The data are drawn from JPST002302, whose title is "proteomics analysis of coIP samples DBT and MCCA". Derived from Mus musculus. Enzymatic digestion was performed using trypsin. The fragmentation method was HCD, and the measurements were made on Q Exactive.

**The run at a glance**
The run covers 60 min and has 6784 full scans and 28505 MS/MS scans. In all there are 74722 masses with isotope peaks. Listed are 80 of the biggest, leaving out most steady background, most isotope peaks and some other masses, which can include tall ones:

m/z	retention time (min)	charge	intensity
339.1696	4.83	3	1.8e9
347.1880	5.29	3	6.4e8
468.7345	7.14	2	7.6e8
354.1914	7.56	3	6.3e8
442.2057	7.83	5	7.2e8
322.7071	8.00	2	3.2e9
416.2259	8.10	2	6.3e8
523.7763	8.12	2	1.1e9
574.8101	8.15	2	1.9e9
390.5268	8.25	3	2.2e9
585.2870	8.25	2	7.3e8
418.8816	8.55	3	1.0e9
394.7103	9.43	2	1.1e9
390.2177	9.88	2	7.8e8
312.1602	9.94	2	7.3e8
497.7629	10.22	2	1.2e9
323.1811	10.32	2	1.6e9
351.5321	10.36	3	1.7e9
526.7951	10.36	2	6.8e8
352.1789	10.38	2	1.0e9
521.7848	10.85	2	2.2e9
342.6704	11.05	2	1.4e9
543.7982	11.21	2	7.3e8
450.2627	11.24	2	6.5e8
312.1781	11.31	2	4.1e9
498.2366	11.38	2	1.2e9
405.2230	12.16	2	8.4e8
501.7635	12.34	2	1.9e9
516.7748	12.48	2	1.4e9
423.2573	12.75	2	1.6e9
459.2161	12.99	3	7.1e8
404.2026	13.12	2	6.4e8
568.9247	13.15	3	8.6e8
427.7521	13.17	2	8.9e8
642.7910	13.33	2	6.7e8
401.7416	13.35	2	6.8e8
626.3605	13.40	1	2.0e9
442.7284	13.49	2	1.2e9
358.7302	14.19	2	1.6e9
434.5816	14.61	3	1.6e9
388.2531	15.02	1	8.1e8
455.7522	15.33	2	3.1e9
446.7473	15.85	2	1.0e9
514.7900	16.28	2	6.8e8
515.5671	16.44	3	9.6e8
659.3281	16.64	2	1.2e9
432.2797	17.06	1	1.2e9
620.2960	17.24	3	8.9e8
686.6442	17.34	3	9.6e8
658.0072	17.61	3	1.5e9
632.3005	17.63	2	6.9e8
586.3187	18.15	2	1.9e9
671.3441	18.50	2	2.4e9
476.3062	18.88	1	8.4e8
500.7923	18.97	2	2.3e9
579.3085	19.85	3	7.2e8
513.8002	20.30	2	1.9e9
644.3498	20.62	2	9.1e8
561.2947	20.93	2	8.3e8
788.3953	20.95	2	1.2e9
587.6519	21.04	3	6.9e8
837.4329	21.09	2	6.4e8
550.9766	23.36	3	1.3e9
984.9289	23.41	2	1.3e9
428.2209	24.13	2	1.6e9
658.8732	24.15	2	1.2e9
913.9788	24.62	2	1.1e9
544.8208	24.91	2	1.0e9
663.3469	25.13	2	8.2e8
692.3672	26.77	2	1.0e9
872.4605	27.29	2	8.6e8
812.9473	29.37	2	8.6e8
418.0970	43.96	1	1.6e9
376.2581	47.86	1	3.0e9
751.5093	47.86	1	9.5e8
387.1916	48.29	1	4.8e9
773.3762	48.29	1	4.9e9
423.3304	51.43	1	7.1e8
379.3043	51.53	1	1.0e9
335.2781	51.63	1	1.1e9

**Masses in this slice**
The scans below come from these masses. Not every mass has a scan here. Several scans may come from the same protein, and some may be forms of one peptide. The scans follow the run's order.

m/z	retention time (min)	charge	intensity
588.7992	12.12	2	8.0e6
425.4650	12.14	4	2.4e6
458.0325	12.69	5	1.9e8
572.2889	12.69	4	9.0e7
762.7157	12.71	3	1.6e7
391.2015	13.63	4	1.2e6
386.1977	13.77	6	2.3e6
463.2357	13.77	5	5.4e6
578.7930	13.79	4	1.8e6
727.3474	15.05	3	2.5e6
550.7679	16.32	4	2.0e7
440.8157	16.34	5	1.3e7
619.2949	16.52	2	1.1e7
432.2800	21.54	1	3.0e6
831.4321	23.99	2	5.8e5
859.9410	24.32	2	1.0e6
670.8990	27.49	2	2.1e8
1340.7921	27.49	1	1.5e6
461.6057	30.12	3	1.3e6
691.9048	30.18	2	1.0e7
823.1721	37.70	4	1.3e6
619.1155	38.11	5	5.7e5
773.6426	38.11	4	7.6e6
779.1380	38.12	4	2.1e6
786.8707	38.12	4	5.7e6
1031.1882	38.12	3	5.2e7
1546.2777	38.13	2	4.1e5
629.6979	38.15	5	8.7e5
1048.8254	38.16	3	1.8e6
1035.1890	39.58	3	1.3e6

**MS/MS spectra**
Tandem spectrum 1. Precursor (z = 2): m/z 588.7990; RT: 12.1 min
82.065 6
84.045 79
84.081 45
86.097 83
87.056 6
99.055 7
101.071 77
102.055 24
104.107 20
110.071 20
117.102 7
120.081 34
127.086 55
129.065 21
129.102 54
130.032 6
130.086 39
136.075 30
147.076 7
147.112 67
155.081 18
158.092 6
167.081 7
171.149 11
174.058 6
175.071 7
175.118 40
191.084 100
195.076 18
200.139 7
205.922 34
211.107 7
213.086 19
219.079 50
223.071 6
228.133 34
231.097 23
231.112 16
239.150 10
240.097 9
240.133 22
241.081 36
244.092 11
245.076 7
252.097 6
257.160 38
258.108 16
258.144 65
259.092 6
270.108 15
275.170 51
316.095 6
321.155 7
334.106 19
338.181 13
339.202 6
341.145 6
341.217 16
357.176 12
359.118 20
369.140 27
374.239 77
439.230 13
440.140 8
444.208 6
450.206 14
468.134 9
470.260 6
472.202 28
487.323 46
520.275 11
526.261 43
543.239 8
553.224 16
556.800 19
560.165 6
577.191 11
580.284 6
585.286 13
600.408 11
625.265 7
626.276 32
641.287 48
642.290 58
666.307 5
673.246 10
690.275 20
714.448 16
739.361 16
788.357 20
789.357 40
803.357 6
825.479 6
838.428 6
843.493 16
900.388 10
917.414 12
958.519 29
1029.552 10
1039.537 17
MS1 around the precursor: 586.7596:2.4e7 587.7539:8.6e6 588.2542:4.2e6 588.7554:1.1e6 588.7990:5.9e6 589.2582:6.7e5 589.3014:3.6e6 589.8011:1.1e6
Leading candidate: M[+15.9949]ADENIIVQK (confidence 99%)
Source protein: Methylcrotonoyl-CoA carboxylase beta chain, mitochondrial (Mccc2, Q3ULD5)
Explained peaks: [(147.112, "y1"), (275.170, "y2"), (374.239, "y3"), (487.323, "y4"), (600.408, "y5"), (714.448, "y6"), (843.493, "y7"), (958.519, "y8"), (1029.552, "y9"), (219.079, "b2"), (334.106, "b3"), (577.191, "b5"), (690.275, "b6"), (803.357, "b7"), (129.102, "y1-18"), (130.086, "y1-17"), (257.160, "y2-18"), (258.144, "y2-17"), (825.479, "y7-18"), (155.081, "b2-64"), (270.108, "b3-64"), (316.095, "b3-18"), (560.165, "b5-17"), (626.276, "b6-64"), (673.246, "b6-17"), (739.361, "b7-64"), (838.428, "b8-64"), (191.084, "a2"), (556.800, "precursor-64^2"), (580.284, "precursor-17^2"), (341.217, "internal NII"), (357.176, "internal ENI"), (359.118, "internal DEN"), (470.260, "internal ENII"), (472.202, "internal DENI"), (84.045, "immonium E-18"), (84.081, "immonium K-17"), (86.097, "immonium L/I"), (87.056, "immonium N"), (101.071, "immonium Q"), (102.055, "immonium E")]

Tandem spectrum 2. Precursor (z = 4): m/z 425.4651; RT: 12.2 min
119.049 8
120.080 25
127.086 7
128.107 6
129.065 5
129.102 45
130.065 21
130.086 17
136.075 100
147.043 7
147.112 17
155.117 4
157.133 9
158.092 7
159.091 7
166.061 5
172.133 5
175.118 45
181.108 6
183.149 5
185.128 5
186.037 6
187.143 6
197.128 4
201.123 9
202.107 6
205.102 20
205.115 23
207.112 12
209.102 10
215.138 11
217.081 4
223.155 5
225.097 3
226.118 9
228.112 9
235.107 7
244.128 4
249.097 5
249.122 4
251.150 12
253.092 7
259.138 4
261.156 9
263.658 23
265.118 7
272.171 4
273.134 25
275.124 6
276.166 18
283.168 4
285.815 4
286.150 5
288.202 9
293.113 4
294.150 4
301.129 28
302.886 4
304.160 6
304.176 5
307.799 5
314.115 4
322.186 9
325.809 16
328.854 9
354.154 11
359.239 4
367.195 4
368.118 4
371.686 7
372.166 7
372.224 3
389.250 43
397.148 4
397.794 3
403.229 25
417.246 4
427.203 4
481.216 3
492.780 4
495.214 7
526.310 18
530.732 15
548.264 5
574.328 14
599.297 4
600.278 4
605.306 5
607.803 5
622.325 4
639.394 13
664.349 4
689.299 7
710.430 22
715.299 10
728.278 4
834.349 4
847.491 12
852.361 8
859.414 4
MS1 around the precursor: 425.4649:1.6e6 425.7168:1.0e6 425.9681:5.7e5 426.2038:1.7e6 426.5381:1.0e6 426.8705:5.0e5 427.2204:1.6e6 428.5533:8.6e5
Leading candidate: HYALDDHHALHLTR (confidence 99%)
Source protein: Methylcrotonoyl-CoA carboxylase beta chain, mitochondrial (Mccc2, Q3ULD5)
Explained peaks: [(175.118, "y1"), (276.166, "y2"), (389.250, "y3"), (526.310, "y4"), (263.658, "y4^2"), (639.394, "y5"), (710.430, "y6"), (847.491, "y7"), (283.168, "y7^3"), (492.780, "y8^2"), (328.854, "y8^3"), (367.195, "y9^3"), (607.803, "y10^2"), (664.349, "y11^2"), (301.129, "b2"), (372.166, "b3"), (600.278, "b5"), (715.299, "b6"), (852.361, "b7"), (495.214, "b8^2"), (530.732, "b9^2"), (354.154, "b9^3"), (158.092, "y1-17"), (259.138, "y2-17"), (372.224, "y3-17"), (834.349, "b7-18"), (273.134, "a2"), (157.133, "internal AL-28"), (181.108, "internal HA-28"), (185.128, "internal AL"), (187.143, "internal LT-28"), (197.128, "internal LT-18"), (207.112, "internal YA-28"), (209.102, "internal HA"), (215.138, "internal LT"), (223.155, "internal LH-28"), (225.097, "internal DH-28"), (235.107, "internal YA"), (251.150, "internal LH"), (253.092, "internal DH"), (275.124, "internal HH"), (322.186, "internal HAL"), (368.118, "internal DDH"), (136.075, "immonium Y")]

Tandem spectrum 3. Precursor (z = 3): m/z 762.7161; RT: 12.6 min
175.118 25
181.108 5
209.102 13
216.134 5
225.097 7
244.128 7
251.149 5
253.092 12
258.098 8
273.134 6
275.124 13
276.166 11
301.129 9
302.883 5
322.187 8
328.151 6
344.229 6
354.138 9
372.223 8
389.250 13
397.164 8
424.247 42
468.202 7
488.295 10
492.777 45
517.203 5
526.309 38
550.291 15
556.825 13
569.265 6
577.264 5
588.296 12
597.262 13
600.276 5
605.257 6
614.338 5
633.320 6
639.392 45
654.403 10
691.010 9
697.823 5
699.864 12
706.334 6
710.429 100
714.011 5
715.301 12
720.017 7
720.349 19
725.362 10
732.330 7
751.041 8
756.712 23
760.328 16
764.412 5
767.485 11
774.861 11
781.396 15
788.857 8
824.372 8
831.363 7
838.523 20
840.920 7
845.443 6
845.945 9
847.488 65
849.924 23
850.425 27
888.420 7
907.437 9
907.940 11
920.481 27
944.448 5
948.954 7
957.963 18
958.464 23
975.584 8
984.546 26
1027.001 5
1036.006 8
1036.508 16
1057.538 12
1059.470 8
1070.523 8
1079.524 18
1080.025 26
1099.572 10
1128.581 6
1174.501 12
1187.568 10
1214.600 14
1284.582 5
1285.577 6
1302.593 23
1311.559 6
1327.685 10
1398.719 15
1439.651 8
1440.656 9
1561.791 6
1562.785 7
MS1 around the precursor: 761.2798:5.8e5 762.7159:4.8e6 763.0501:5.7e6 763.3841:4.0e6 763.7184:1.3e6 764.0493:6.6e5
Relative to scan 2, the neutral mass is about 587.30 Da heavier. Recurring here: scan 2's y1, y2, y3, y4, y5, y6, y7 and y8^2. Shifted by that mass, divided by the ion's charge: that scan's b2 to 888.420 (b8 here), b5 to 1187.568 (b11 here), b6 to 1302.593 (b12 here), b7 to 1439.651 (b13 here), b8^2 to 788.857 (b14^2 here).
Leading candidate: KSGVTDHYALDDHHALHLTR (confidence 99%)
Source protein: Methylcrotonoyl-CoA carboxylase beta chain, mitochondrial (Mccc2, Q3ULD5)
Explained peaks: [(175.118, "y1"), (276.166, "y2"), (389.250, "y3"), (526.309, "y4"), (639.392, "y5"), (710.429, "y6"), (847.488, "y7"), (424.247, "y7^2"), (984.546, "y8"), (492.777, "y8^2"), (1099.572, "y9"), (550.291, "y9^2"), (1214.600, "y10"), (1327.685, "y11"), (1398.719, "y12"), (699.864, "y12^2"), (1561.791, "y13"), (781.396, "y13^2"), (849.924, "y14^2"), (907.437, "y15^2"), (957.963, "y16^2"), (1036.006, "y18^2"), (691.010, "y18^3"), (1079.524, "y19^2"), (720.017, "y19^3"), (216.134, "b2"), (372.223, "b4"), (588.296, "b6"), (725.362, "b7"), (888.420, "b8"), (1187.568, "b11"), (1302.593, "b12"), (1439.651, "b13"), (788.857, "b14^2"), (824.372, "b15^2"), (840.920, "y14-18^2"), (948.954, "y16-18^2"), (1027.001, "y18-18^2"), (1070.523, "y19-18^2"), (1284.582, "b12-18"), (1285.577, "b12-17"), (344.229, "a4"), (756.712, "precursor-18^3"), (181.108, "internal HA-28"), (209.102, "internal HA"), (225.097, "internal DH-28"), (244.128, "internal SGV"), (251.149, "internal LH"), (253.092, "internal DH"), (273.134, "internal HY-28"), (275.124, "internal HH"), (301.129, "internal HY"), (322.187, "internal HAL"), (354.138, "internal TDH"), (517.203, "internal TDHY"), (720.349, "y19^3+i"), (850.425, "y14^2+i"), (907.940, "y15^2+i"), (958.464, "y16^2+i"), (1036.508, "y18^2+i"), (1080.025, "y19^2+i"), (1440.656, "b13+i"), (1562.785, "y13+i")]

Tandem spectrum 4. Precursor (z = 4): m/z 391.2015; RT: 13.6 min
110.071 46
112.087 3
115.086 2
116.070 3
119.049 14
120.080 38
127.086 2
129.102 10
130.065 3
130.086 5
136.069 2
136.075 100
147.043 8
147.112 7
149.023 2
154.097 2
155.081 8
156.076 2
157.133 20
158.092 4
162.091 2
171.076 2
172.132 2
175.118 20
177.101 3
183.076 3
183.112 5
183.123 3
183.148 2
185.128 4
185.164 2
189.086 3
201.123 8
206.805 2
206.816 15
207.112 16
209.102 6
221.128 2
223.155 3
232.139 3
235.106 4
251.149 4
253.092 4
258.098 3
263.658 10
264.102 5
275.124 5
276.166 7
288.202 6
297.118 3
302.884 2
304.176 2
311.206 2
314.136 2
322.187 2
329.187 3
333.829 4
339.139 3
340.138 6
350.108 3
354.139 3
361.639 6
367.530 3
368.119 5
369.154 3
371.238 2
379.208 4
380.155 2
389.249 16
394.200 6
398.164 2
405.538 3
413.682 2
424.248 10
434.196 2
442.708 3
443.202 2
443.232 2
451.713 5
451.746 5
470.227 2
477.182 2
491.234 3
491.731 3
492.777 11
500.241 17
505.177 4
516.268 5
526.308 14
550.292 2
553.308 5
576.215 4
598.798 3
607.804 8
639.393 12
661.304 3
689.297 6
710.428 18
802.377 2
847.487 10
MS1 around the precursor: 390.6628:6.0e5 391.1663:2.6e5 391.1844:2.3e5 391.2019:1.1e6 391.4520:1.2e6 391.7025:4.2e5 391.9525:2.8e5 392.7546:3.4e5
Against scan 2, this peptide measures about 137.05 Da lighter. The peaks in common include that scan's y3, y4, y4^2, y5, y6, y7, y8^2 and y10^2. Shifted by that mass: that scan's b3 to 235.106 (b2 here).
Leading candidate: YALDDHHALHLTR (confidence 99%)
Source protein: Methylcrotonoyl-CoA carboxylase beta chain, mitochondrial (Mccc2, Q3ULD5)
Explained peaks: [(175.118, "y1"), (276.166, "y2"), (389.249, "y3"), (526.308, "y4"), (263.658, "y4^2"), (639.393, "y5"), (710.428, "y6"), (847.487, "y7"), (424.248, "y7^2"), (492.777, "y8^2"), (550.292, "y9^2"), (607.804, "y10^2"), (405.538, "y10^3"), (443.232, "y11^3"), (235.106, "b2"), (158.092, "y1-17"), (371.238, "y3-18"), (598.798, "y10-18^2"), (207.112, "a2"), (157.133, "internal AL-28"), (185.128, "internal AL"), (209.102, "internal HA"), (223.155, "internal LH-28"), (251.149, "internal LH"), (253.092, "internal DH"), (275.124, "internal HH"), (322.187, "internal HAL"), (368.119, "internal DDH"), (505.177, "internal DDHH"), (110.071, "immonium H"), (112.087, "immonium R-17"), (136.075, "immonium Y")]

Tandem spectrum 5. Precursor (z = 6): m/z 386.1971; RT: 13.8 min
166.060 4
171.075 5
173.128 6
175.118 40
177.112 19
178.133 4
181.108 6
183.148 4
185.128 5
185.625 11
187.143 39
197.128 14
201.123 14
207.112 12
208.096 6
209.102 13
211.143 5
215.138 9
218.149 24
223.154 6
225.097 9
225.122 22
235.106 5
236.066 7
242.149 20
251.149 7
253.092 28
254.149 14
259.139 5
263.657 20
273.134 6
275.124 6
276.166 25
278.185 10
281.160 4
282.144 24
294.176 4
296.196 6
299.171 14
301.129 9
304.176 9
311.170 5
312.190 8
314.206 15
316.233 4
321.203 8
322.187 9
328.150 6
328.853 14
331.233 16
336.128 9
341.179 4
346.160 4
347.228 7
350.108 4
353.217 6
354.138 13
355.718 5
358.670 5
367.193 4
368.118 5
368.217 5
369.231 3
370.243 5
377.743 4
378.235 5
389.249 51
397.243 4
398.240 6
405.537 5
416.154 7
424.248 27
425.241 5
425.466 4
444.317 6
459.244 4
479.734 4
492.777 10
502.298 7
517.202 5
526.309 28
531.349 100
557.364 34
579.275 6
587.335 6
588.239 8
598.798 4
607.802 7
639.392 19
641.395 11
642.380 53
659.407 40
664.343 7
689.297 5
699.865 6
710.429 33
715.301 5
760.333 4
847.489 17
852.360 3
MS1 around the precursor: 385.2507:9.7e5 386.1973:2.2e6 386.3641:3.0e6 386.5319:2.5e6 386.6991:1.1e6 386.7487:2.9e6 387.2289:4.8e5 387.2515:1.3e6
Against scan 3, the neutral mass is about 26.01 Da heavier. Shared peaks include that scan's y3, y4, y5, y6, y7, y7^2, y8^2 and y12^2. Moved by the same mass: scan 3's b2 to 242.149, b4 to 398.240.
Leading candidate: [+26.0157]-KSGVTDHYALDDHHALHLTR (confidence 85%)
Source protein: Methylcrotonoyl-CoA carboxylase beta chain, mitochondrial (Mccc2, Q3ULD5)
Explained peaks: [(175.118, "y1"), (276.166, "y2"), (389.249, "y3"), (526.309, "y4"), (263.657, "y4^2"), (639.392, "y5"), (710.429, "y6"), (355.718, "y6^2"), (847.489, "y7"), (424.248, "y7^2"), (492.777, "y8^2"), (328.853, "y8^3"), (367.193, "y9^3"), (607.802, "y10^2"), (405.537, "y10^3"), (664.343, "y11^2"), (699.865, "y12^2"), (242.149, "b2"), (299.171, "b3"), (398.240, "b4"), (259.139, "y2-17"), (598.798, "y10-18^2"), (225.122, "b2-17"), (281.160, "b3-18"), (282.144, "b3-17"), (370.243, "a4"), (322.187, "internal HAL"), (336.128, "internal TDH-18"), (346.160, "internal HHA"), (354.138, "internal TDH"), (368.118, "internal DDH"), (416.154, "internal DHY"), (459.244, "internal HHAL"), (517.202, "internal TDHY")]

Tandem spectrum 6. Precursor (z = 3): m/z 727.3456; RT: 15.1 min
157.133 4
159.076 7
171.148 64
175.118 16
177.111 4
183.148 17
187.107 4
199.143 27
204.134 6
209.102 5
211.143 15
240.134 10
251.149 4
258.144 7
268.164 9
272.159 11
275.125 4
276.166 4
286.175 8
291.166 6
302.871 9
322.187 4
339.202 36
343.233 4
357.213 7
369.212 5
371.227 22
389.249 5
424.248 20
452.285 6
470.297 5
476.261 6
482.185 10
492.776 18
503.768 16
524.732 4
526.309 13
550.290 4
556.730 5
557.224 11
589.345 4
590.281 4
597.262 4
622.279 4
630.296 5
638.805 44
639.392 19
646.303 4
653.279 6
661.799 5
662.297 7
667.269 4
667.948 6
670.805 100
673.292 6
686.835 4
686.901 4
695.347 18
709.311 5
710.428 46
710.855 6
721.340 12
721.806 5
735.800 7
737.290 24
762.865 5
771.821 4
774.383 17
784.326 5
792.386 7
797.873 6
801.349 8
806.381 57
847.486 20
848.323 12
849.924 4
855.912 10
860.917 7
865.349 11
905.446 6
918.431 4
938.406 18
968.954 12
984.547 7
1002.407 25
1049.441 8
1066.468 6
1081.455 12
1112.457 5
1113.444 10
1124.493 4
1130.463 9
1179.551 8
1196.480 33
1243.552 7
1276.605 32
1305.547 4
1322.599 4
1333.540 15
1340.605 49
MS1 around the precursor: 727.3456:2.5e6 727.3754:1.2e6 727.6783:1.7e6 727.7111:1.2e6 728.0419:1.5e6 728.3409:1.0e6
Compared with scan 3, this peptide measures about 106.11 Da lighter. Recurring here: scan 3's y4, y5, y6, y7, y7^2, y8, y8^2 and y9^2. Moved by the same mass, divided by the ion's charge: scan 3's b11 to 1081.455 (b10 here), b12 to 1196.480 (b11 here), b13 to 1333.540 (b12 here), b14^2 to 735.800 (b13^2 here).
Leading candidate: SGVTDHYALDDHHALHLTR, carrying a sodium ion in place of a proton (+21.982 Da) at an undetermined site (confidence 90%)
Source protein: Methylcrotonoyl-CoA carboxylase beta chain, mitochondrial (Mccc2, Q3ULD5)
Explained peaks: [(175.118, "y1"), (276.166, "y2"), (389.249, "y3"), (526.309, "y4"), (639.392, "y5"), (710.428, "y6"), (847.486, "y7"), (424.248, "y7^2"), (984.547, "y8"), (492.776, "y8^2"), (550.290, "y9^2"), (710.855, "y12^2"), (792.386, "y13^2"), (860.917, "y14^2"), (918.431, "y15^2"), (968.954, "y16^2"), (646.303, "y16^3"), (597.262, "b6"), (1081.455, "b10"), (1196.480, "b11"), (1333.540, "b12"), (667.269, "b12^2"), (735.800, "b13^2"), (1305.547, "a12"), (721.340, "precursor-18^3"), (240.134, "internal GVT-18"), (258.144, "internal GVT"), (322.187, "internal HAL")]

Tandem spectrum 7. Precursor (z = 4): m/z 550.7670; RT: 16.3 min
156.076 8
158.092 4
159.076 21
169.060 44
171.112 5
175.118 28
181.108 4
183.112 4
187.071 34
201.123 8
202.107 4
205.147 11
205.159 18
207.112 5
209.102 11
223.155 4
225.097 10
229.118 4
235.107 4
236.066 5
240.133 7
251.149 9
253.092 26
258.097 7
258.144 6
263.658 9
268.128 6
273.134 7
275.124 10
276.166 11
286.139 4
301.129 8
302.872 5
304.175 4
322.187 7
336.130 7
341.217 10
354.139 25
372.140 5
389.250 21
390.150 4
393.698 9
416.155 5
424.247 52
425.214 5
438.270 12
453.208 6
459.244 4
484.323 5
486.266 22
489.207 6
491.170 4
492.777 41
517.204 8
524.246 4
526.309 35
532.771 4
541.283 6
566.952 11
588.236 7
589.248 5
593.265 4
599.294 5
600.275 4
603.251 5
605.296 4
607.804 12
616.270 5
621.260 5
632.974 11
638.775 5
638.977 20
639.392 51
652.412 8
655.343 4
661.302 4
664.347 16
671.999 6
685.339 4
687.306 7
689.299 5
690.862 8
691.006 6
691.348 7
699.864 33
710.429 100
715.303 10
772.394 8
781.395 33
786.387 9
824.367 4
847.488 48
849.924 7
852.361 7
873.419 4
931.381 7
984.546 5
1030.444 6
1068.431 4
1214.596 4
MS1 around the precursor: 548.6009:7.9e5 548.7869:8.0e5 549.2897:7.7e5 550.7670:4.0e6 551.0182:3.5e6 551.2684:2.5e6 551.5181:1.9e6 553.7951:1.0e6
Relative to scan 6, the neutral mass is about 20.02 Da heavier. Recurring here: that scan's y3, y4, y5, y6, y7, y7^2, y8 and y8^2.
Leading candidate: [+42.0106]-SGVTDHYALDDHHALHLTR (confidence 90%)
Source protein: Methylcrotonoyl-CoA carboxylase beta chain, mitochondrial (Mccc2, Q3ULD5)
Explained peaks: [(175.118, "y1"), (276.166, "y2"), (389.250, "y3"), (526.309, "y4"), (263.658, "y4^2"), (639.392, "y5"), (710.429, "y6"), (847.488, "y7"), (424.247, "y7^2"), (984.546, "y8"), (492.777, "y8^2"), (1214.596, "y10"), (607.804, "y10^2"), (664.347, "y11^2"), (699.864, "y12^2"), (781.395, "y13^2"), (849.924, "y14^2"), (566.952, "y14^3"), (605.296, "y15^3"), (638.977, "y16^3"), (671.999, "y17^3"), (691.006, "y18^3"), (187.071, "b2"), (286.139, "b3"), (158.092, "y1-17"), (541.283, "y9-18^2"), (599.294, "y10-17^2"), (655.343, "y11-18^2"), (690.862, "y12-18^2"), (691.348, "y12-17^2"), (772.394, "y13-18^2"), (169.060, "b2-18"), (268.128, "b3-18"), (621.260, "b6-18"), (159.076, "a2"), (258.144, "a3"), (181.108, "internal HA-28"), (183.112, "internal VT-18"), (201.123, "internal VT"), (207.112, "internal YA-28"), (209.102, "internal HA"), (223.155, "internal LH-28"), (225.097, "internal DH-28"), (229.118, "internal LD"), (235.107, "internal YA"), (251.149, "internal LH"), (253.092, "internal DH"), (273.134, "internal HY-28"), (275.124, "internal HH"), (301.129, "internal HY"), (322.187, "internal HAL"), (336.130, "internal TDH-18"), (354.139, "internal TDH"), (390.150, "internal DHH"), (416.155, "internal DHY"), (453.208, "internal VTDH"), (459.244, "internal HHAL"), (517.204, "internal TDHY")]

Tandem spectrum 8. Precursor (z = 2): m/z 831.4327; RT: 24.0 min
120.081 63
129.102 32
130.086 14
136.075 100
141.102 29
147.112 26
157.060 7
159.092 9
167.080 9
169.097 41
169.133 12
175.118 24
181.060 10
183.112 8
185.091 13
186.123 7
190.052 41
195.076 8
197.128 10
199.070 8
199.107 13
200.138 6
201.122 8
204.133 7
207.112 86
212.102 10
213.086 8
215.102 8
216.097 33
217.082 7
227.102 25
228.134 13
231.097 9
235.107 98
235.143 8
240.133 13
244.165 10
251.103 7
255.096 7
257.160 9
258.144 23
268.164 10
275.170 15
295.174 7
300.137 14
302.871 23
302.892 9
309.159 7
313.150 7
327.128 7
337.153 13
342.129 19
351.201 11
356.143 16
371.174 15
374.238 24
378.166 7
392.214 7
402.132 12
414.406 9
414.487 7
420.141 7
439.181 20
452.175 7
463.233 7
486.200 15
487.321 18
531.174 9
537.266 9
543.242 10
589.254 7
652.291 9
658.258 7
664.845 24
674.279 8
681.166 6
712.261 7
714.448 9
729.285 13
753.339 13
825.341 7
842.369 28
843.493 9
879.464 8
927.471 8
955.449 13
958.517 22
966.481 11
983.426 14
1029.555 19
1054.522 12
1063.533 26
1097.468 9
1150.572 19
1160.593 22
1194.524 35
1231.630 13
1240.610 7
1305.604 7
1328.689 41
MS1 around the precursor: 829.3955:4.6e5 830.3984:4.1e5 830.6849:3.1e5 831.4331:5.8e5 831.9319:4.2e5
Against scan 1, this peptide measures about 485.27 Da heavier. Recurring here: that scan's y1, y2, y3, y4, y6, y7, y8 and y9.
Leading candidate: AYVPAMADENIIVQK (confidence 99%)
Source protein: Methylcrotonoyl-CoA carboxylase beta chain, mitochondrial (Mccc2, Q3ULD5)
Explained peaks: [(147.112, "y1"), (275.170, "y2"), (374.238, "y3"), (487.321, "y4"), (714.448, "y6"), (843.493, "y7"), (958.517, "y8"), (1029.555, "y9"), (1160.593, "y10"), (1231.630, "y11"), (1328.689, "y12"), (664.845, "y12^2"), (235.107, "b2"), (129.102, "y1-18"), (130.086, "y1-17"), (257.160, "y2-18"), (258.144, "y2-17"), (207.112, "a2"), (268.164, "internal VPA"), (300.137, "internal PAM"), (371.174, "internal PAMA"), (486.200, "internal PAMAD"), (136.075, "immonium Y")]

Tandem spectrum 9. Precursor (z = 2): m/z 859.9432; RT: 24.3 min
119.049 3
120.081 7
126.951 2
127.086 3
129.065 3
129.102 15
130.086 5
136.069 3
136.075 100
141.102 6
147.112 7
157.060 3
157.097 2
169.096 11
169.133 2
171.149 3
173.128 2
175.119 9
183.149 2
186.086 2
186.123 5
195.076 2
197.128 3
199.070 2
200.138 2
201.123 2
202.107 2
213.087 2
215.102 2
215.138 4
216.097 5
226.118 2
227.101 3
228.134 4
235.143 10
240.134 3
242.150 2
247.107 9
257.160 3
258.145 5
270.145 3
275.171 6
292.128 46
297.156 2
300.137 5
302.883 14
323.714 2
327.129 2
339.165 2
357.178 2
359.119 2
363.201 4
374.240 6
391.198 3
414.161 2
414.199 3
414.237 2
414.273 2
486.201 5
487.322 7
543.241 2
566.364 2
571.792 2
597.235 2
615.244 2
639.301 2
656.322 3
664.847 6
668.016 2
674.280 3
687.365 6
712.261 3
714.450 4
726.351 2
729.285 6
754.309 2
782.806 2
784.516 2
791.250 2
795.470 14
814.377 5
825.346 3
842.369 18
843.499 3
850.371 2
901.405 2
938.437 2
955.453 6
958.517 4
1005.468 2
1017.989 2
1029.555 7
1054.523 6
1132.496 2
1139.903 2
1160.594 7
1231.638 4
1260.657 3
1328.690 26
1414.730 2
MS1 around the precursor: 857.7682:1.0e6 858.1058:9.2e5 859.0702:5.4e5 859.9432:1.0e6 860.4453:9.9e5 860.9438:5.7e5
Compared with scan 8, this peptide measures about 57.02 Da heavier. Shared peaks include scan 8's y6, y7, y8, y9, y10, y11, y12 and y12^2. Moved by the same mass: scan 8's b2 to 292.128 (b3 here).
Leading candidate: GAYVPAMADENIIVQK (confidence 99%)
Source protein: Methylcrotonoyl-CoA carboxylase beta chain, mitochondrial (Mccc2, Q3ULD5)
Explained peaks: [(147.112, "y1"), (275.171, "y2"), (374.240, "y3"), (487.322, "y4"), (714.450, "y6"), (843.499, "y7"), (958.517, "y8"), (1029.555, "y9"), (1160.594, "y10"), (1231.638, "y11"), (1328.690, "y12"), (664.847, "y12^2"), (129.065, "b2"), (292.128, "b3"), (391.198, "b4"), (129.102, "y1-18"), (130.086, "y1-17"), (257.160, "y2-18"), (258.145, "y2-17"), (571.792, "y10-18^2"), (363.201, "a4"), (141.102, "internal PA-28"), (169.096, "internal PA"), (169.133, "internal VP-28"), (197.128, "internal VP"), (200.138, "internal NI-28"), (228.134, "internal NI"), (300.137, "internal PAM"), (339.165, "internal ENI-18"), (357.178, "internal ENI"), (359.119, "internal DEN"), (486.201, "internal PAMAD"), (615.244, "internal PAMADE"), (136.075, "immonium Y")]

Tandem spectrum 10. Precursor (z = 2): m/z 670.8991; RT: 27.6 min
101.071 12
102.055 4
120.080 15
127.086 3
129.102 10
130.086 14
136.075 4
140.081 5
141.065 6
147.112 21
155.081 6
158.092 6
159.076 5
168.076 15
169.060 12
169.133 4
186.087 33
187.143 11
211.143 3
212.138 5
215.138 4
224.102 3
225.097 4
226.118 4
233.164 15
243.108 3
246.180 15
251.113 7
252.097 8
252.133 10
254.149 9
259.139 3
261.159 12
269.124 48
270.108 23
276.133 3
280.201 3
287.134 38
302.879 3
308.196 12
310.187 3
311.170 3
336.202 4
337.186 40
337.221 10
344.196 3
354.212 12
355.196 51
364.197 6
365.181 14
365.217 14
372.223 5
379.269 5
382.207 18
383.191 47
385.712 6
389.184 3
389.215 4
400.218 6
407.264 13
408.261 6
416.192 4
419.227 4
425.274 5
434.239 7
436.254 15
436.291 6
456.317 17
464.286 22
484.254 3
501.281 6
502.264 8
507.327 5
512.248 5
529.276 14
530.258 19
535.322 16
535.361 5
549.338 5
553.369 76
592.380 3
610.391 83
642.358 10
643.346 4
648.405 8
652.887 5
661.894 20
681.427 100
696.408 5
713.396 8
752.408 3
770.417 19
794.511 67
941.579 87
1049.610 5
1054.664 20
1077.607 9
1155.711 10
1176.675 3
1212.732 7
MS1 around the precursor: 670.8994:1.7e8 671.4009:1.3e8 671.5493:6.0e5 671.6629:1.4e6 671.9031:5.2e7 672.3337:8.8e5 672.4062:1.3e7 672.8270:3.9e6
Leading candidate: QGTIFLAGPPLVK (confidence 99%)
Source protein: Methylcrotonoyl-CoA carboxylase beta chain, mitochondrial (Mccc2, Q3ULD5)
Explained peaks: [(147.112, "y1"), (246.180, "y2"), (456.317, "y4"), (553.369, "y5"), (610.391, "y6"), (681.427, "y7"), (794.511, "y8"), (941.579, "y9"), (1054.664, "y10"), (1155.711, "y11"), (1212.732, "y12"), (186.087, "b2"), (287.134, "b3"), (400.218, "b4"), (129.102, "y1-18"), (130.086, "y1-17"), (168.076, "b2-18"), (169.060, "b2-17"), (269.124, "b3-18"), (270.108, "b3-17"), (382.207, "b4-18"), (383.191, "b4-17"), (529.276, "b5-18"), (530.258, "b5-17"), (642.358, "b6-18"), (643.346, "b6-17"), (713.396, "b7-18"), (770.417, "b8-18"), (1077.607, "b11-18"), (1176.675, "b12-18"), (101.071, "a1"), (158.092, "a2"), (259.139, "a3"), (372.223, "a4"), (661.894, "precursor-18^2"), (127.086, "internal GP-28"), (141.065, "internal GT-18"), (155.081, "internal GP"), (159.076, "internal GT"), (187.143, "internal TI-28"), (211.143, "internal PL"), (215.138, "internal TI"), (226.118, "internal AGP"), (233.164, "internal IF-28"), (252.133, "internal GPP"), (261.159, "internal IF"), (308.196, "internal PPL"), (365.217, "internal GPPL"), (389.215, "internal FLAG"), (407.264, "internal PPLV"), (419.227, "internal GTIF"), (120.080, "immonium F")]

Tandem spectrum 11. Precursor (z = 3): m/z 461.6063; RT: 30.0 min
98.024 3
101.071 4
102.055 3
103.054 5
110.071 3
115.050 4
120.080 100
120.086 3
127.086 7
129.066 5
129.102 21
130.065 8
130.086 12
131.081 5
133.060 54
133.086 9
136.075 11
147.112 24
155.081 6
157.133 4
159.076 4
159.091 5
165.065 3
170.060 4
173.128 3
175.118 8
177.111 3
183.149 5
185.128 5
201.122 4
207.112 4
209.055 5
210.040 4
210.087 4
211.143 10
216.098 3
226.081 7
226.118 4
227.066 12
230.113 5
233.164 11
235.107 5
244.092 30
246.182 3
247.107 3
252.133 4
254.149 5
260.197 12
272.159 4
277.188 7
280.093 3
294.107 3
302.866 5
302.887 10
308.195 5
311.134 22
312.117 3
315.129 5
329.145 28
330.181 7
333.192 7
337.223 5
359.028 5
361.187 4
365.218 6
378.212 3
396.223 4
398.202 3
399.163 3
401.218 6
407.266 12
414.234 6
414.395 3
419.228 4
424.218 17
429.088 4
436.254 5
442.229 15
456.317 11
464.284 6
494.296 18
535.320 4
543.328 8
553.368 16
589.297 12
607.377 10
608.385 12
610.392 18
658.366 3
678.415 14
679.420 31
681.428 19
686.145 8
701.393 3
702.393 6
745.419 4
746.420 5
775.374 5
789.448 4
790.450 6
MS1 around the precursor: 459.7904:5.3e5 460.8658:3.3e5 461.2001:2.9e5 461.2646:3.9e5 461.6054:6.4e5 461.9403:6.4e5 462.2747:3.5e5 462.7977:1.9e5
Compared with scan 10, the neutral mass is about 42.01 Da heavier. Recurring here: that scan's y1, y2, y4, y5, y6 and y7. Moved by the same mass: scan 10's b3 to 329.145, b4 to 442.229.
Leading candidate: [+42.0106]-QGTIFLAGPPLVK (confidence 90%)
Source protein: Methylcrotonoyl-CoA carboxylase beta chain, mitochondrial (Mccc2, Q3ULD5)
Explained peaks: [(147.112, "y1"), (246.182, "y2"), (456.317, "y4"), (553.368, "y5"), (277.188, "y5^2"), (610.392, "y6"), (681.428, "y7"), (329.145, "b3"), (442.229, "b4"), (589.297, "b5"), (129.102, "y1-18"), (130.086, "y1-17"), (210.087, "b2-18"), (311.134, "b3-18"), (312.117, "b3-17"), (424.218, "b4-18"), (414.234, "a4"), (226.118, "internal AGP"), (252.133, "internal GPP"), (254.149, "internal GTI-18"), (272.159, "internal GTI"), (308.195, "internal PPL"), (365.218, "internal GPPL"), (407.266, "internal PPLV"), (419.228, "internal GTIF"), (101.071, "immonium Q"), (120.080, "immonium F")]

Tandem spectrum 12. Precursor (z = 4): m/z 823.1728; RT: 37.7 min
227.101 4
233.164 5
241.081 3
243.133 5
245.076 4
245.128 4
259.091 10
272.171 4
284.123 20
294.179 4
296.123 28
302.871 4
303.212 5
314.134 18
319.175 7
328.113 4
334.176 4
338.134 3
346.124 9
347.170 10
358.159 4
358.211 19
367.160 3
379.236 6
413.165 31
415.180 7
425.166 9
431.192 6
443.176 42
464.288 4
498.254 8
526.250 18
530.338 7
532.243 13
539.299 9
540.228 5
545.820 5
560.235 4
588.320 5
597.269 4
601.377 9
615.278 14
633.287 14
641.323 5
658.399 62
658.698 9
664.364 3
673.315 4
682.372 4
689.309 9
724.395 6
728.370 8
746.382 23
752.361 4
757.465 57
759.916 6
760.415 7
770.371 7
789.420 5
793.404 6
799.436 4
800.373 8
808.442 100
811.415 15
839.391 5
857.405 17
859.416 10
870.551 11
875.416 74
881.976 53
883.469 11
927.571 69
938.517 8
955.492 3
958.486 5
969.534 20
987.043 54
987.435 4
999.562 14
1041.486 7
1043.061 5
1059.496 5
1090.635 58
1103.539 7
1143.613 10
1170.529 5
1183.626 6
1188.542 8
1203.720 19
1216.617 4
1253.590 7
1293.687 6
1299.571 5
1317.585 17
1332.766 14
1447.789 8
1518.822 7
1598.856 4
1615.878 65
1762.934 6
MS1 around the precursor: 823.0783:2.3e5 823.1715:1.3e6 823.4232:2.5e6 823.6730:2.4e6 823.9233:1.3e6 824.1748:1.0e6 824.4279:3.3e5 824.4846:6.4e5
Leading candidate: [+42.0106]-KM[+15.9949]DVTIEPSEEPLFPADELYGIVGANLKR (confidence 80%)
Source protein: Methylcrotonoyl-CoA carboxylase beta chain, mitochondrial (Mccc2, Q3ULD5), if the peptide is right
Explained peaks: [(303.212, "y2"), (530.338, "y4"), (601.377, "y5"), (658.399, "y6"), (757.465, "y7"), (379.236, "y7^2"), (870.551, "y8"), (927.571, "y9"), (464.288, "y9^2"), (1090.635, "y10"), (545.820, "y10^2"), (1203.720, "y11"), (1332.766, "y12"), (1447.789, "y13"), (724.395, "y13^2"), (1518.822, "y14"), (759.916, "y14^2"), (1615.878, "y15"), (808.442, "y15^2"), (539.299, "y15^3"), (1762.934, "y16"), (881.976, "y16^2"), (588.320, "y16^3"), (938.517, "y17^2"), (987.043, "y18^2"), (532.243, "b4"), (633.287, "b5"), (875.416, "b7"), (1059.496, "b9"), (1188.542, "b10"), (1317.585, "b11"), (1598.856, "y15-17"), (799.436, "y15-18^2"), (1043.061, "y19-17^2"), (615.278, "b5-18"), (682.372, "b6-64"), (728.370, "b6-18"), (811.415, "b7-64"), (857.405, "b7-18"), (1041.486, "b9-18"), (1170.529, "b10-18"), (1253.590, "b11-64"), (1299.571, "b11-18"), (227.101, "internal EP"), (241.081, "internal EE-18"), (243.133, "internal IE"), (245.076, "internal DE"), (245.128, "internal FP"), (259.091, "internal EE"), (284.123, "internal PAD"), (296.123, "internal EPS-18"), (314.134, "internal EPS"), (328.113, "internal SEE-18"), (334.176, "internal LYG"), (346.124, "internal SEE"), (358.159, "internal DEL"), (358.211, "internal PLF"), (413.165, "internal PADE"), (431.192, "internal FPAD"), (443.176, "internal EPSE"), (526.250, "internal PADEL"), (540.228, "internal PSEEP"), (641.323, "internal PLFPAD"), (689.309, "internal PADELY"), (760.415, "y14^2+i")]

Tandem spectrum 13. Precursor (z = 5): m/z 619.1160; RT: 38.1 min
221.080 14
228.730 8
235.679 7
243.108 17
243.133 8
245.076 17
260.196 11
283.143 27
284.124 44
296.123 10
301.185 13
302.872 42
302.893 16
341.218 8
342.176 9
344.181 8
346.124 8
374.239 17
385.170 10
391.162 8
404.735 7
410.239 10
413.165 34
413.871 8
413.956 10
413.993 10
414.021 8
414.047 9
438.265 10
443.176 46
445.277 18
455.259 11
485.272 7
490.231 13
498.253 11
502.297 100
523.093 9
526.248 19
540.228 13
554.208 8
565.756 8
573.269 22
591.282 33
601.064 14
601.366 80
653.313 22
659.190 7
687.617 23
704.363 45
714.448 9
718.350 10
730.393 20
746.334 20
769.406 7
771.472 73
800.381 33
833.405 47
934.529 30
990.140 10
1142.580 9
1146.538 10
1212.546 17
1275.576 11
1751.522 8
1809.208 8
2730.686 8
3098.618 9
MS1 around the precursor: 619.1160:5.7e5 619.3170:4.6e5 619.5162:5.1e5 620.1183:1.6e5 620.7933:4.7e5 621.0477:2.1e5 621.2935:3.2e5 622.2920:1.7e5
Leading candidate: KM[+15.9949]DVTIEPSEEPLFPADELYGIVGANLK (confidence 99%)
Source protein: Methylcrotonoyl-CoA carboxylase beta chain, mitochondrial (Mccc2, Q3ULD5)
Explained peaks: [(260.196, "y2"), (374.239, "y3"), (445.277, "y4"), (502.297, "y5"), (601.366, "y6"), (301.185, "y6^2"), (714.448, "y7"), (771.472, "y8"), (934.529, "y9"), (730.393, "y14^2"), (391.162, "b3"), (490.231, "b4"), (591.282, "b5"), (704.363, "b6"), (833.405, "b7"), (1146.538, "b10"), (1275.576, "b11"), (485.272, "y5-17"), (573.269, "b5-18"), (769.406, "b7-64"), (243.108, "internal GAN"), (243.133, "internal IE"), (245.076, "internal DE"), (284.124, "internal PAD"), (341.218, "internal IVGA"), (342.176, "internal VGAN"), (344.181, "internal TIE"), (346.124, "internal SEE"), (413.165, "internal PADE"), (443.176, "internal EPSE"), (526.248, "internal PADEL"), (540.228, "internal PSEEP"), (653.313, "internal PSEEPL")]

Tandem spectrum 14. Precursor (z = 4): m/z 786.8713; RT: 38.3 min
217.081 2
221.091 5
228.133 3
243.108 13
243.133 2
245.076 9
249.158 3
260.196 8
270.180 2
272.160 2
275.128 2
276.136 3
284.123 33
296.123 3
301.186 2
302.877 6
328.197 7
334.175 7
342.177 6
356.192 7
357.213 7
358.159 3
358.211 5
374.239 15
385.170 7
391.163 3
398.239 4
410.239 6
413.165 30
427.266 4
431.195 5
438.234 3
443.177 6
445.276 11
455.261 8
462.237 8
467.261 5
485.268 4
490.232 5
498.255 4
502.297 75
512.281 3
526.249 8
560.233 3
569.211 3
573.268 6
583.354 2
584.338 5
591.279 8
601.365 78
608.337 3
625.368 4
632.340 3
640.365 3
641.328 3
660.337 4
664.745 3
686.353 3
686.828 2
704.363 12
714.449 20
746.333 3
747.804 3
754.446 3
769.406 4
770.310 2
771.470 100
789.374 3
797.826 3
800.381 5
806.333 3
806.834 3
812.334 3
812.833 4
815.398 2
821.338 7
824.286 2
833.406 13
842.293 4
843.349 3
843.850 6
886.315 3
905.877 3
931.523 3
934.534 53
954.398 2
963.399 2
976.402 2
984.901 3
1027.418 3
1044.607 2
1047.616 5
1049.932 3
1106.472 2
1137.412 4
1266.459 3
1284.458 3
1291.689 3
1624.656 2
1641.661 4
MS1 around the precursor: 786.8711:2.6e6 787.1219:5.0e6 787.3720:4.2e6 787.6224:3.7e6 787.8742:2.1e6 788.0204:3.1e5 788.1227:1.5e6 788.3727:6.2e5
Against scan 13, the neutral mass is about 52.91 Da heavier. Shared peaks include that scan's y3, y4, y5, y6, y6^2, y7, y8 and y9.
Leading candidate: KM[+15.9949]DVTIEPSEEPLFPADELYGIVGANLK with an iron(III) ion in place of three protons (+52.911 Da); the site is not settled (confidence 90%)
Source protein: Methylcrotonoyl-CoA carboxylase beta chain, mitochondrial (Mccc2, Q3ULD5)
Explained peaks: [(260.196, "y2"), (374.239, "y3"), (445.276, "y4"), (502.297, "y5"), (601.365, "y6"), (301.186, "y6^2"), (714.449, "y7"), (771.470, "y8"), (934.534, "y9"), (1047.616, "y10"), (1291.689, "y12"), (276.136, "b2"), (391.163, "b3"), (490.232, "b4"), (591.279, "b5"), (704.363, "b6"), (833.406, "b7"), (664.745, "b11^2"), (843.349, "b14^2"), (984.901, "b17^2"), (357.213, "y3-17"), (427.266, "y4-18"), (485.268, "y5-17"), (584.338, "y6-17"), (754.446, "y8-17"), (573.268, "b5-18"), (640.365, "b6-64"), (686.353, "b6-18"), (769.406, "b7-64"), (815.398, "b7-18"), (976.402, "b17-17^2"), (462.237, "a4"), (217.081, "internal DE-28"), (221.091, "internal YG"), (228.133, "internal NL"), (243.108, "internal GAN"), (243.133, "internal IE"), (245.076, "internal DE"), (270.180, "internal GIV"), (284.123, "internal PAD"), (334.175, "internal LYG"), (342.177, "internal VGAN"), (356.192, "internal GANL"), (358.159, "internal DEL"), (358.211, "internal PLF"), (413.165, "internal PADE"), (455.261, "internal PLFP"), (526.249, "internal PADEL"), (641.328, "internal PLFPAD"), (843.850, "b14^2+i")]

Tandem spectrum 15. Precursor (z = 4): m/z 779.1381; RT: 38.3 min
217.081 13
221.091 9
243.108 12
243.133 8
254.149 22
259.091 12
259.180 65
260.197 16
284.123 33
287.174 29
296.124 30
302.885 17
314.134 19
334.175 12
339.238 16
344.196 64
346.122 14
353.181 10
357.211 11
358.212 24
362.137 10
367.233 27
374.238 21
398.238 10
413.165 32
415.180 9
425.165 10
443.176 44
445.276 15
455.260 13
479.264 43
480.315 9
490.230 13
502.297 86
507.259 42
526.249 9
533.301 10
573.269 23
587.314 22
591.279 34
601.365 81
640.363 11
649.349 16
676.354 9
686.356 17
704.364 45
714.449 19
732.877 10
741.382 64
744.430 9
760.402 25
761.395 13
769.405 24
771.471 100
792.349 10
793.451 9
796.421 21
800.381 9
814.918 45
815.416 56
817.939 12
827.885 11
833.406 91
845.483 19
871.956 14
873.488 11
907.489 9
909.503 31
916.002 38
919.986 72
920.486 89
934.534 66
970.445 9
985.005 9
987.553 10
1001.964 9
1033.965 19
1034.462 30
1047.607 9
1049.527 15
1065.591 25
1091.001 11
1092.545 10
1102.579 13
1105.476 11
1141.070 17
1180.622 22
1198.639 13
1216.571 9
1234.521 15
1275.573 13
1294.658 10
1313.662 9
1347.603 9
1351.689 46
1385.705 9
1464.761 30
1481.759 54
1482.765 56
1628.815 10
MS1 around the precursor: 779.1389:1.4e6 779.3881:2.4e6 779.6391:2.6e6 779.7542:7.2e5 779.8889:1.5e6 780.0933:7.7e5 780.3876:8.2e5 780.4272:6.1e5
Compared with scan 13, the neutral mass is about 21.98 Da heavier. The peaks in common include that scan's y2, y3, y4, y5, y6, y7, y8 and y9. Shifted by that mass, divided by the ion's charge: scan 13's y14^2 to 741.382.
Leading candidate: KM[+15.9949]DVTIEPSEEPLFPADELYGIVGANLK + a sodium ion in place of a proton (+21.982 Da) (site open) (confidence 90%)
Source protein: Methylcrotonoyl-CoA carboxylase beta chain, mitochondrial (Mccc2, Q3ULD5)
Explained peaks: [(260.197, "y2"), (374.238, "y3"), (445.276, "y4"), (502.297, "y5"), (601.365, "y6"), (714.449, "y7"), (771.471, "y8"), (934.534, "y9"), (1198.639, "y11"), (1313.662, "y12"), (1481.759, "y14"), (741.382, "y14^2"), (1628.815, "y15"), (814.918, "y15^2"), (919.986, "y17^2"), (1092.545, "y20^2"), (1141.070, "y21^2"), (490.230, "b4"), (591.279, "b5"), (704.364, "b6"), (833.406, "b7"), (1275.573, "b11"), (1033.965, "b18^2"), (357.211, "y3-17"), (1180.622, "y11-18"), (573.269, "b5-18"), (640.363, "b6-64"), (686.356, "b6-18"), (769.405, "b7-64"), (217.081, "internal SE"), (221.091, "internal YG"), (243.108, "internal GAN"), (243.133, "internal IE"), (259.091, "internal EE"), (284.123, "internal PAD"), (296.124, "internal EPS-18"), (314.134, "internal EPS"), (334.175, "internal LYG"), (346.122, "internal SEE"), (358.212, "internal PLF"), (362.137, "internal M[+15.9949]DV"), (443.176, "internal EPSE"), (815.416, "y15^2+i"), (920.486, "y17^2+i"), (1034.462, "b18^2+i"), (1482.765, "y14+i")]

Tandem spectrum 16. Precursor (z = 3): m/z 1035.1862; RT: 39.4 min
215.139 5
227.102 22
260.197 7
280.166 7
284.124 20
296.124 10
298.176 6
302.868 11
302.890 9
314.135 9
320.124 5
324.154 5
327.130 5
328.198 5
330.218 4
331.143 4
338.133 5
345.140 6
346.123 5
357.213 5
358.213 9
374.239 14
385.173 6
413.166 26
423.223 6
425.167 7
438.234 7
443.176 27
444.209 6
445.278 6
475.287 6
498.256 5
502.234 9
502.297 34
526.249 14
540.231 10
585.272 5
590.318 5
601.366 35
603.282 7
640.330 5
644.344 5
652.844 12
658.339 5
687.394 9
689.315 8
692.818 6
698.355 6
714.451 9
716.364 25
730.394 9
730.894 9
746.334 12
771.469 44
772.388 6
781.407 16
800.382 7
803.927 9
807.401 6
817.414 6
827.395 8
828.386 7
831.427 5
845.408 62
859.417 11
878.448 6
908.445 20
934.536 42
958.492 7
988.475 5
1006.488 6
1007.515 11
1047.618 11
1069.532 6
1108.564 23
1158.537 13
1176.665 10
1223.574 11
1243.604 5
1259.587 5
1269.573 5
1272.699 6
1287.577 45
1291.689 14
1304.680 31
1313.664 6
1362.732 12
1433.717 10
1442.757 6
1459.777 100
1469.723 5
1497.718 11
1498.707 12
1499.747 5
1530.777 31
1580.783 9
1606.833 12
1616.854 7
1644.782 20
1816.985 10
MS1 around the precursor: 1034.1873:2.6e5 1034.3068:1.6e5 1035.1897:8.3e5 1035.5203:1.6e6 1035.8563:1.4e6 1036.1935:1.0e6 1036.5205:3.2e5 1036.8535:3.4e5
Relative to scan 13, the neutral mass is about 11.99 Da heavier. Shared peaks include scan 13's y3, y4, y5, y6, y7, y8, y9 and y14^2. Shifted by that mass: that scan's b4 to 502.234, b5 to 603.282, b6 to 716.364, b7 to 845.408, b10 to 1158.537.
Leading candidate: [+27.9949]-KMDVTIEPSEEPLFPADELYGIVGANLK (confidence 70%)
Source protein: Methylcrotonoyl-CoA carboxylase beta chain, mitochondrial (Mccc2, Q3ULD5), if the peptide is right
Explained peaks: [(260.197, "y2"), (374.239, "y3"), (445.278, "y4"), (502.297, "y5"), (601.366, "y6"), (714.451, "y7"), (771.469, "y8"), (934.536, "y9"), (1047.618, "y10"), (1176.665, "y11"), (1291.689, "y12"), (1362.732, "y13"), (1459.777, "y14"), (730.394, "y14^2"), (1606.833, "y15"), (803.927, "y15^2"), (1816.985, "y17"), (502.234, "b4"), (603.282, "b5"), (716.364, "b6"), (845.408, "b7"), (1158.537, "b10"), (1287.577, "b11"), (692.818, "b12^2"), (1497.718, "b13"), (1644.782, "b14"), (357.213, "y3-17"), (1442.757, "y14-17"), (585.272, "b5-18"), (698.355, "b6-18"), (827.395, "b7-18"), (828.386, "b7-17"), (1269.573, "b11-18"), (817.414, "a7"), (1259.587, "a11"), (1469.723, "a13"), (215.139, "internal TI"), (227.102, "internal EP"), (284.124, "internal PAD"), (296.124, "internal EPS-18"), (314.135, "internal EPS"), (346.123, "internal SEE"), (358.213, "internal PLF"), (413.166, "internal PADE"), (443.176, "internal EPSE"), (526.249, "internal PADEL"), (540.231, "internal PSEEP"), (689.315, "internal PADELY"), (730.894, "y14^2+i")]

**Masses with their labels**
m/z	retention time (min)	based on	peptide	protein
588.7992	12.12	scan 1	M[+15.9949]ADENIIVQK	Mccc2
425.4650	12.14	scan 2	HYALDDHHALHLTR	Mccc2
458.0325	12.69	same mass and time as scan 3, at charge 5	KSGVTDHYALDDHHALHLTR	Mccc2
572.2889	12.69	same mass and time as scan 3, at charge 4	KSGVTDHYALDDHHALHLTR	Mccc2
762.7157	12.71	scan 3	KSGVTDHYALDDHHALHLTR	Mccc2
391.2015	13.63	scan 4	YALDDHHALHLTR	Mccc2
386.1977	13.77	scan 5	[+26.0157]-KSGVTDHYALDDHHALHLTR	Mccc2
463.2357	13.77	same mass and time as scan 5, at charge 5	[+26.0157]-KSGVTDHYALDDHHALHLTR	Mccc2
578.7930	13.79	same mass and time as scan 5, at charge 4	[+26.0157]-KSGVTDHYALDDHHALHLTR	Mccc2
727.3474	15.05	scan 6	SGVTDHYALDDHHALHLTR plus a sodium ion in place of a proton (+21.982 Da), site not determined	Mccc2
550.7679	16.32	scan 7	[+42.0106]-SGVTDHYALDDHHALHLTR	Mccc2
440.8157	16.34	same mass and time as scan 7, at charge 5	[+42.0106]-SGVTDHYALDDHHALHLTR	Mccc2
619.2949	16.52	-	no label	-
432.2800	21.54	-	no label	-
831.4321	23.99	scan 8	AYVPAMADENIIVQK	Mccc2
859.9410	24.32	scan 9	GAYVPAMADENIIVQK	Mccc2
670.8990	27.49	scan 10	QGTIFLAGPPLVK	Mccc2
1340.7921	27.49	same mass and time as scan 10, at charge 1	QGTIFLAGPPLVK	Mccc2
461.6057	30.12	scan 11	[+42.0106]-QGTIFLAGPPLVK	Mccc2
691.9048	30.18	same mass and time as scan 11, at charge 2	[+42.0106]-QGTIFLAGPPLVK	Mccc2
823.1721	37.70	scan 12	[+42.0106]-KM[+15.9949]DVTIEPSEEPLFPADELYGIVGANLKR (uncertain)	Mccc2, if the peptide is right
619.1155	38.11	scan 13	KM[+15.9949]DVTIEPSEEPLFPADELYGIVGANLK	Mccc2
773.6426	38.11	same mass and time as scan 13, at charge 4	KM[+15.9949]DVTIEPSEEPLFPADELYGIVGANLK	Mccc2
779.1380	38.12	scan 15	KM[+15.9949]DVTIEPSEEPLFPADELYGIVGANLK, carrying a sodium ion in place of a proton (+21.982 Da) at an undetermined site	Mccc2
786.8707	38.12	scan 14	KM[+15.9949]DVTIEPSEEPLFPADELYGIVGANLK plus an iron(III) ion in place of three protons (+52.911 Da), site not determined	Mccc2
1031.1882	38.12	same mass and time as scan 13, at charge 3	KM[+15.9949]DVTIEPSEEPLFPADELYGIVGANLK	Mccc2
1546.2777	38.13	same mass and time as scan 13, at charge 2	KM[+15.9949]DVTIEPSEEPLFPADELYGIVGANLK	Mccc2
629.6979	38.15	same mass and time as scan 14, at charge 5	KM[+15.9949]DVTIEPSEEPLFPADELYGIVGANLK and an iron(III) ion in place of three protons (+52.911 Da), position not fixed by the fragments	Mccc2
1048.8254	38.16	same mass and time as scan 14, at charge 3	KM[+15.9949]DVTIEPSEEPLFPADELYGIVGANLK, carrying an iron(III) ion in place of three protons (+52.911 Da) at an undetermined site	Mccc2
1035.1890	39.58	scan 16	[+27.9949]-KMDVTIEPSEEPLFPADELYGIVGANLK (uncertain)	Mccc2, if the peptide is right

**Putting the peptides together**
- Scans 1, 2, 3, 4, 5, 6, 7, 8, 9, 10, 11, 13, 14 and 15: 9 peptides of Methylcrotonoyl-CoA carboxylase beta chain, mitochondrial (Mccc2, Q3ULD5). These scans cover residues 220-248, 269-288 and 299-326 of its 563 residues. Scans 12 and 16 may belong here too.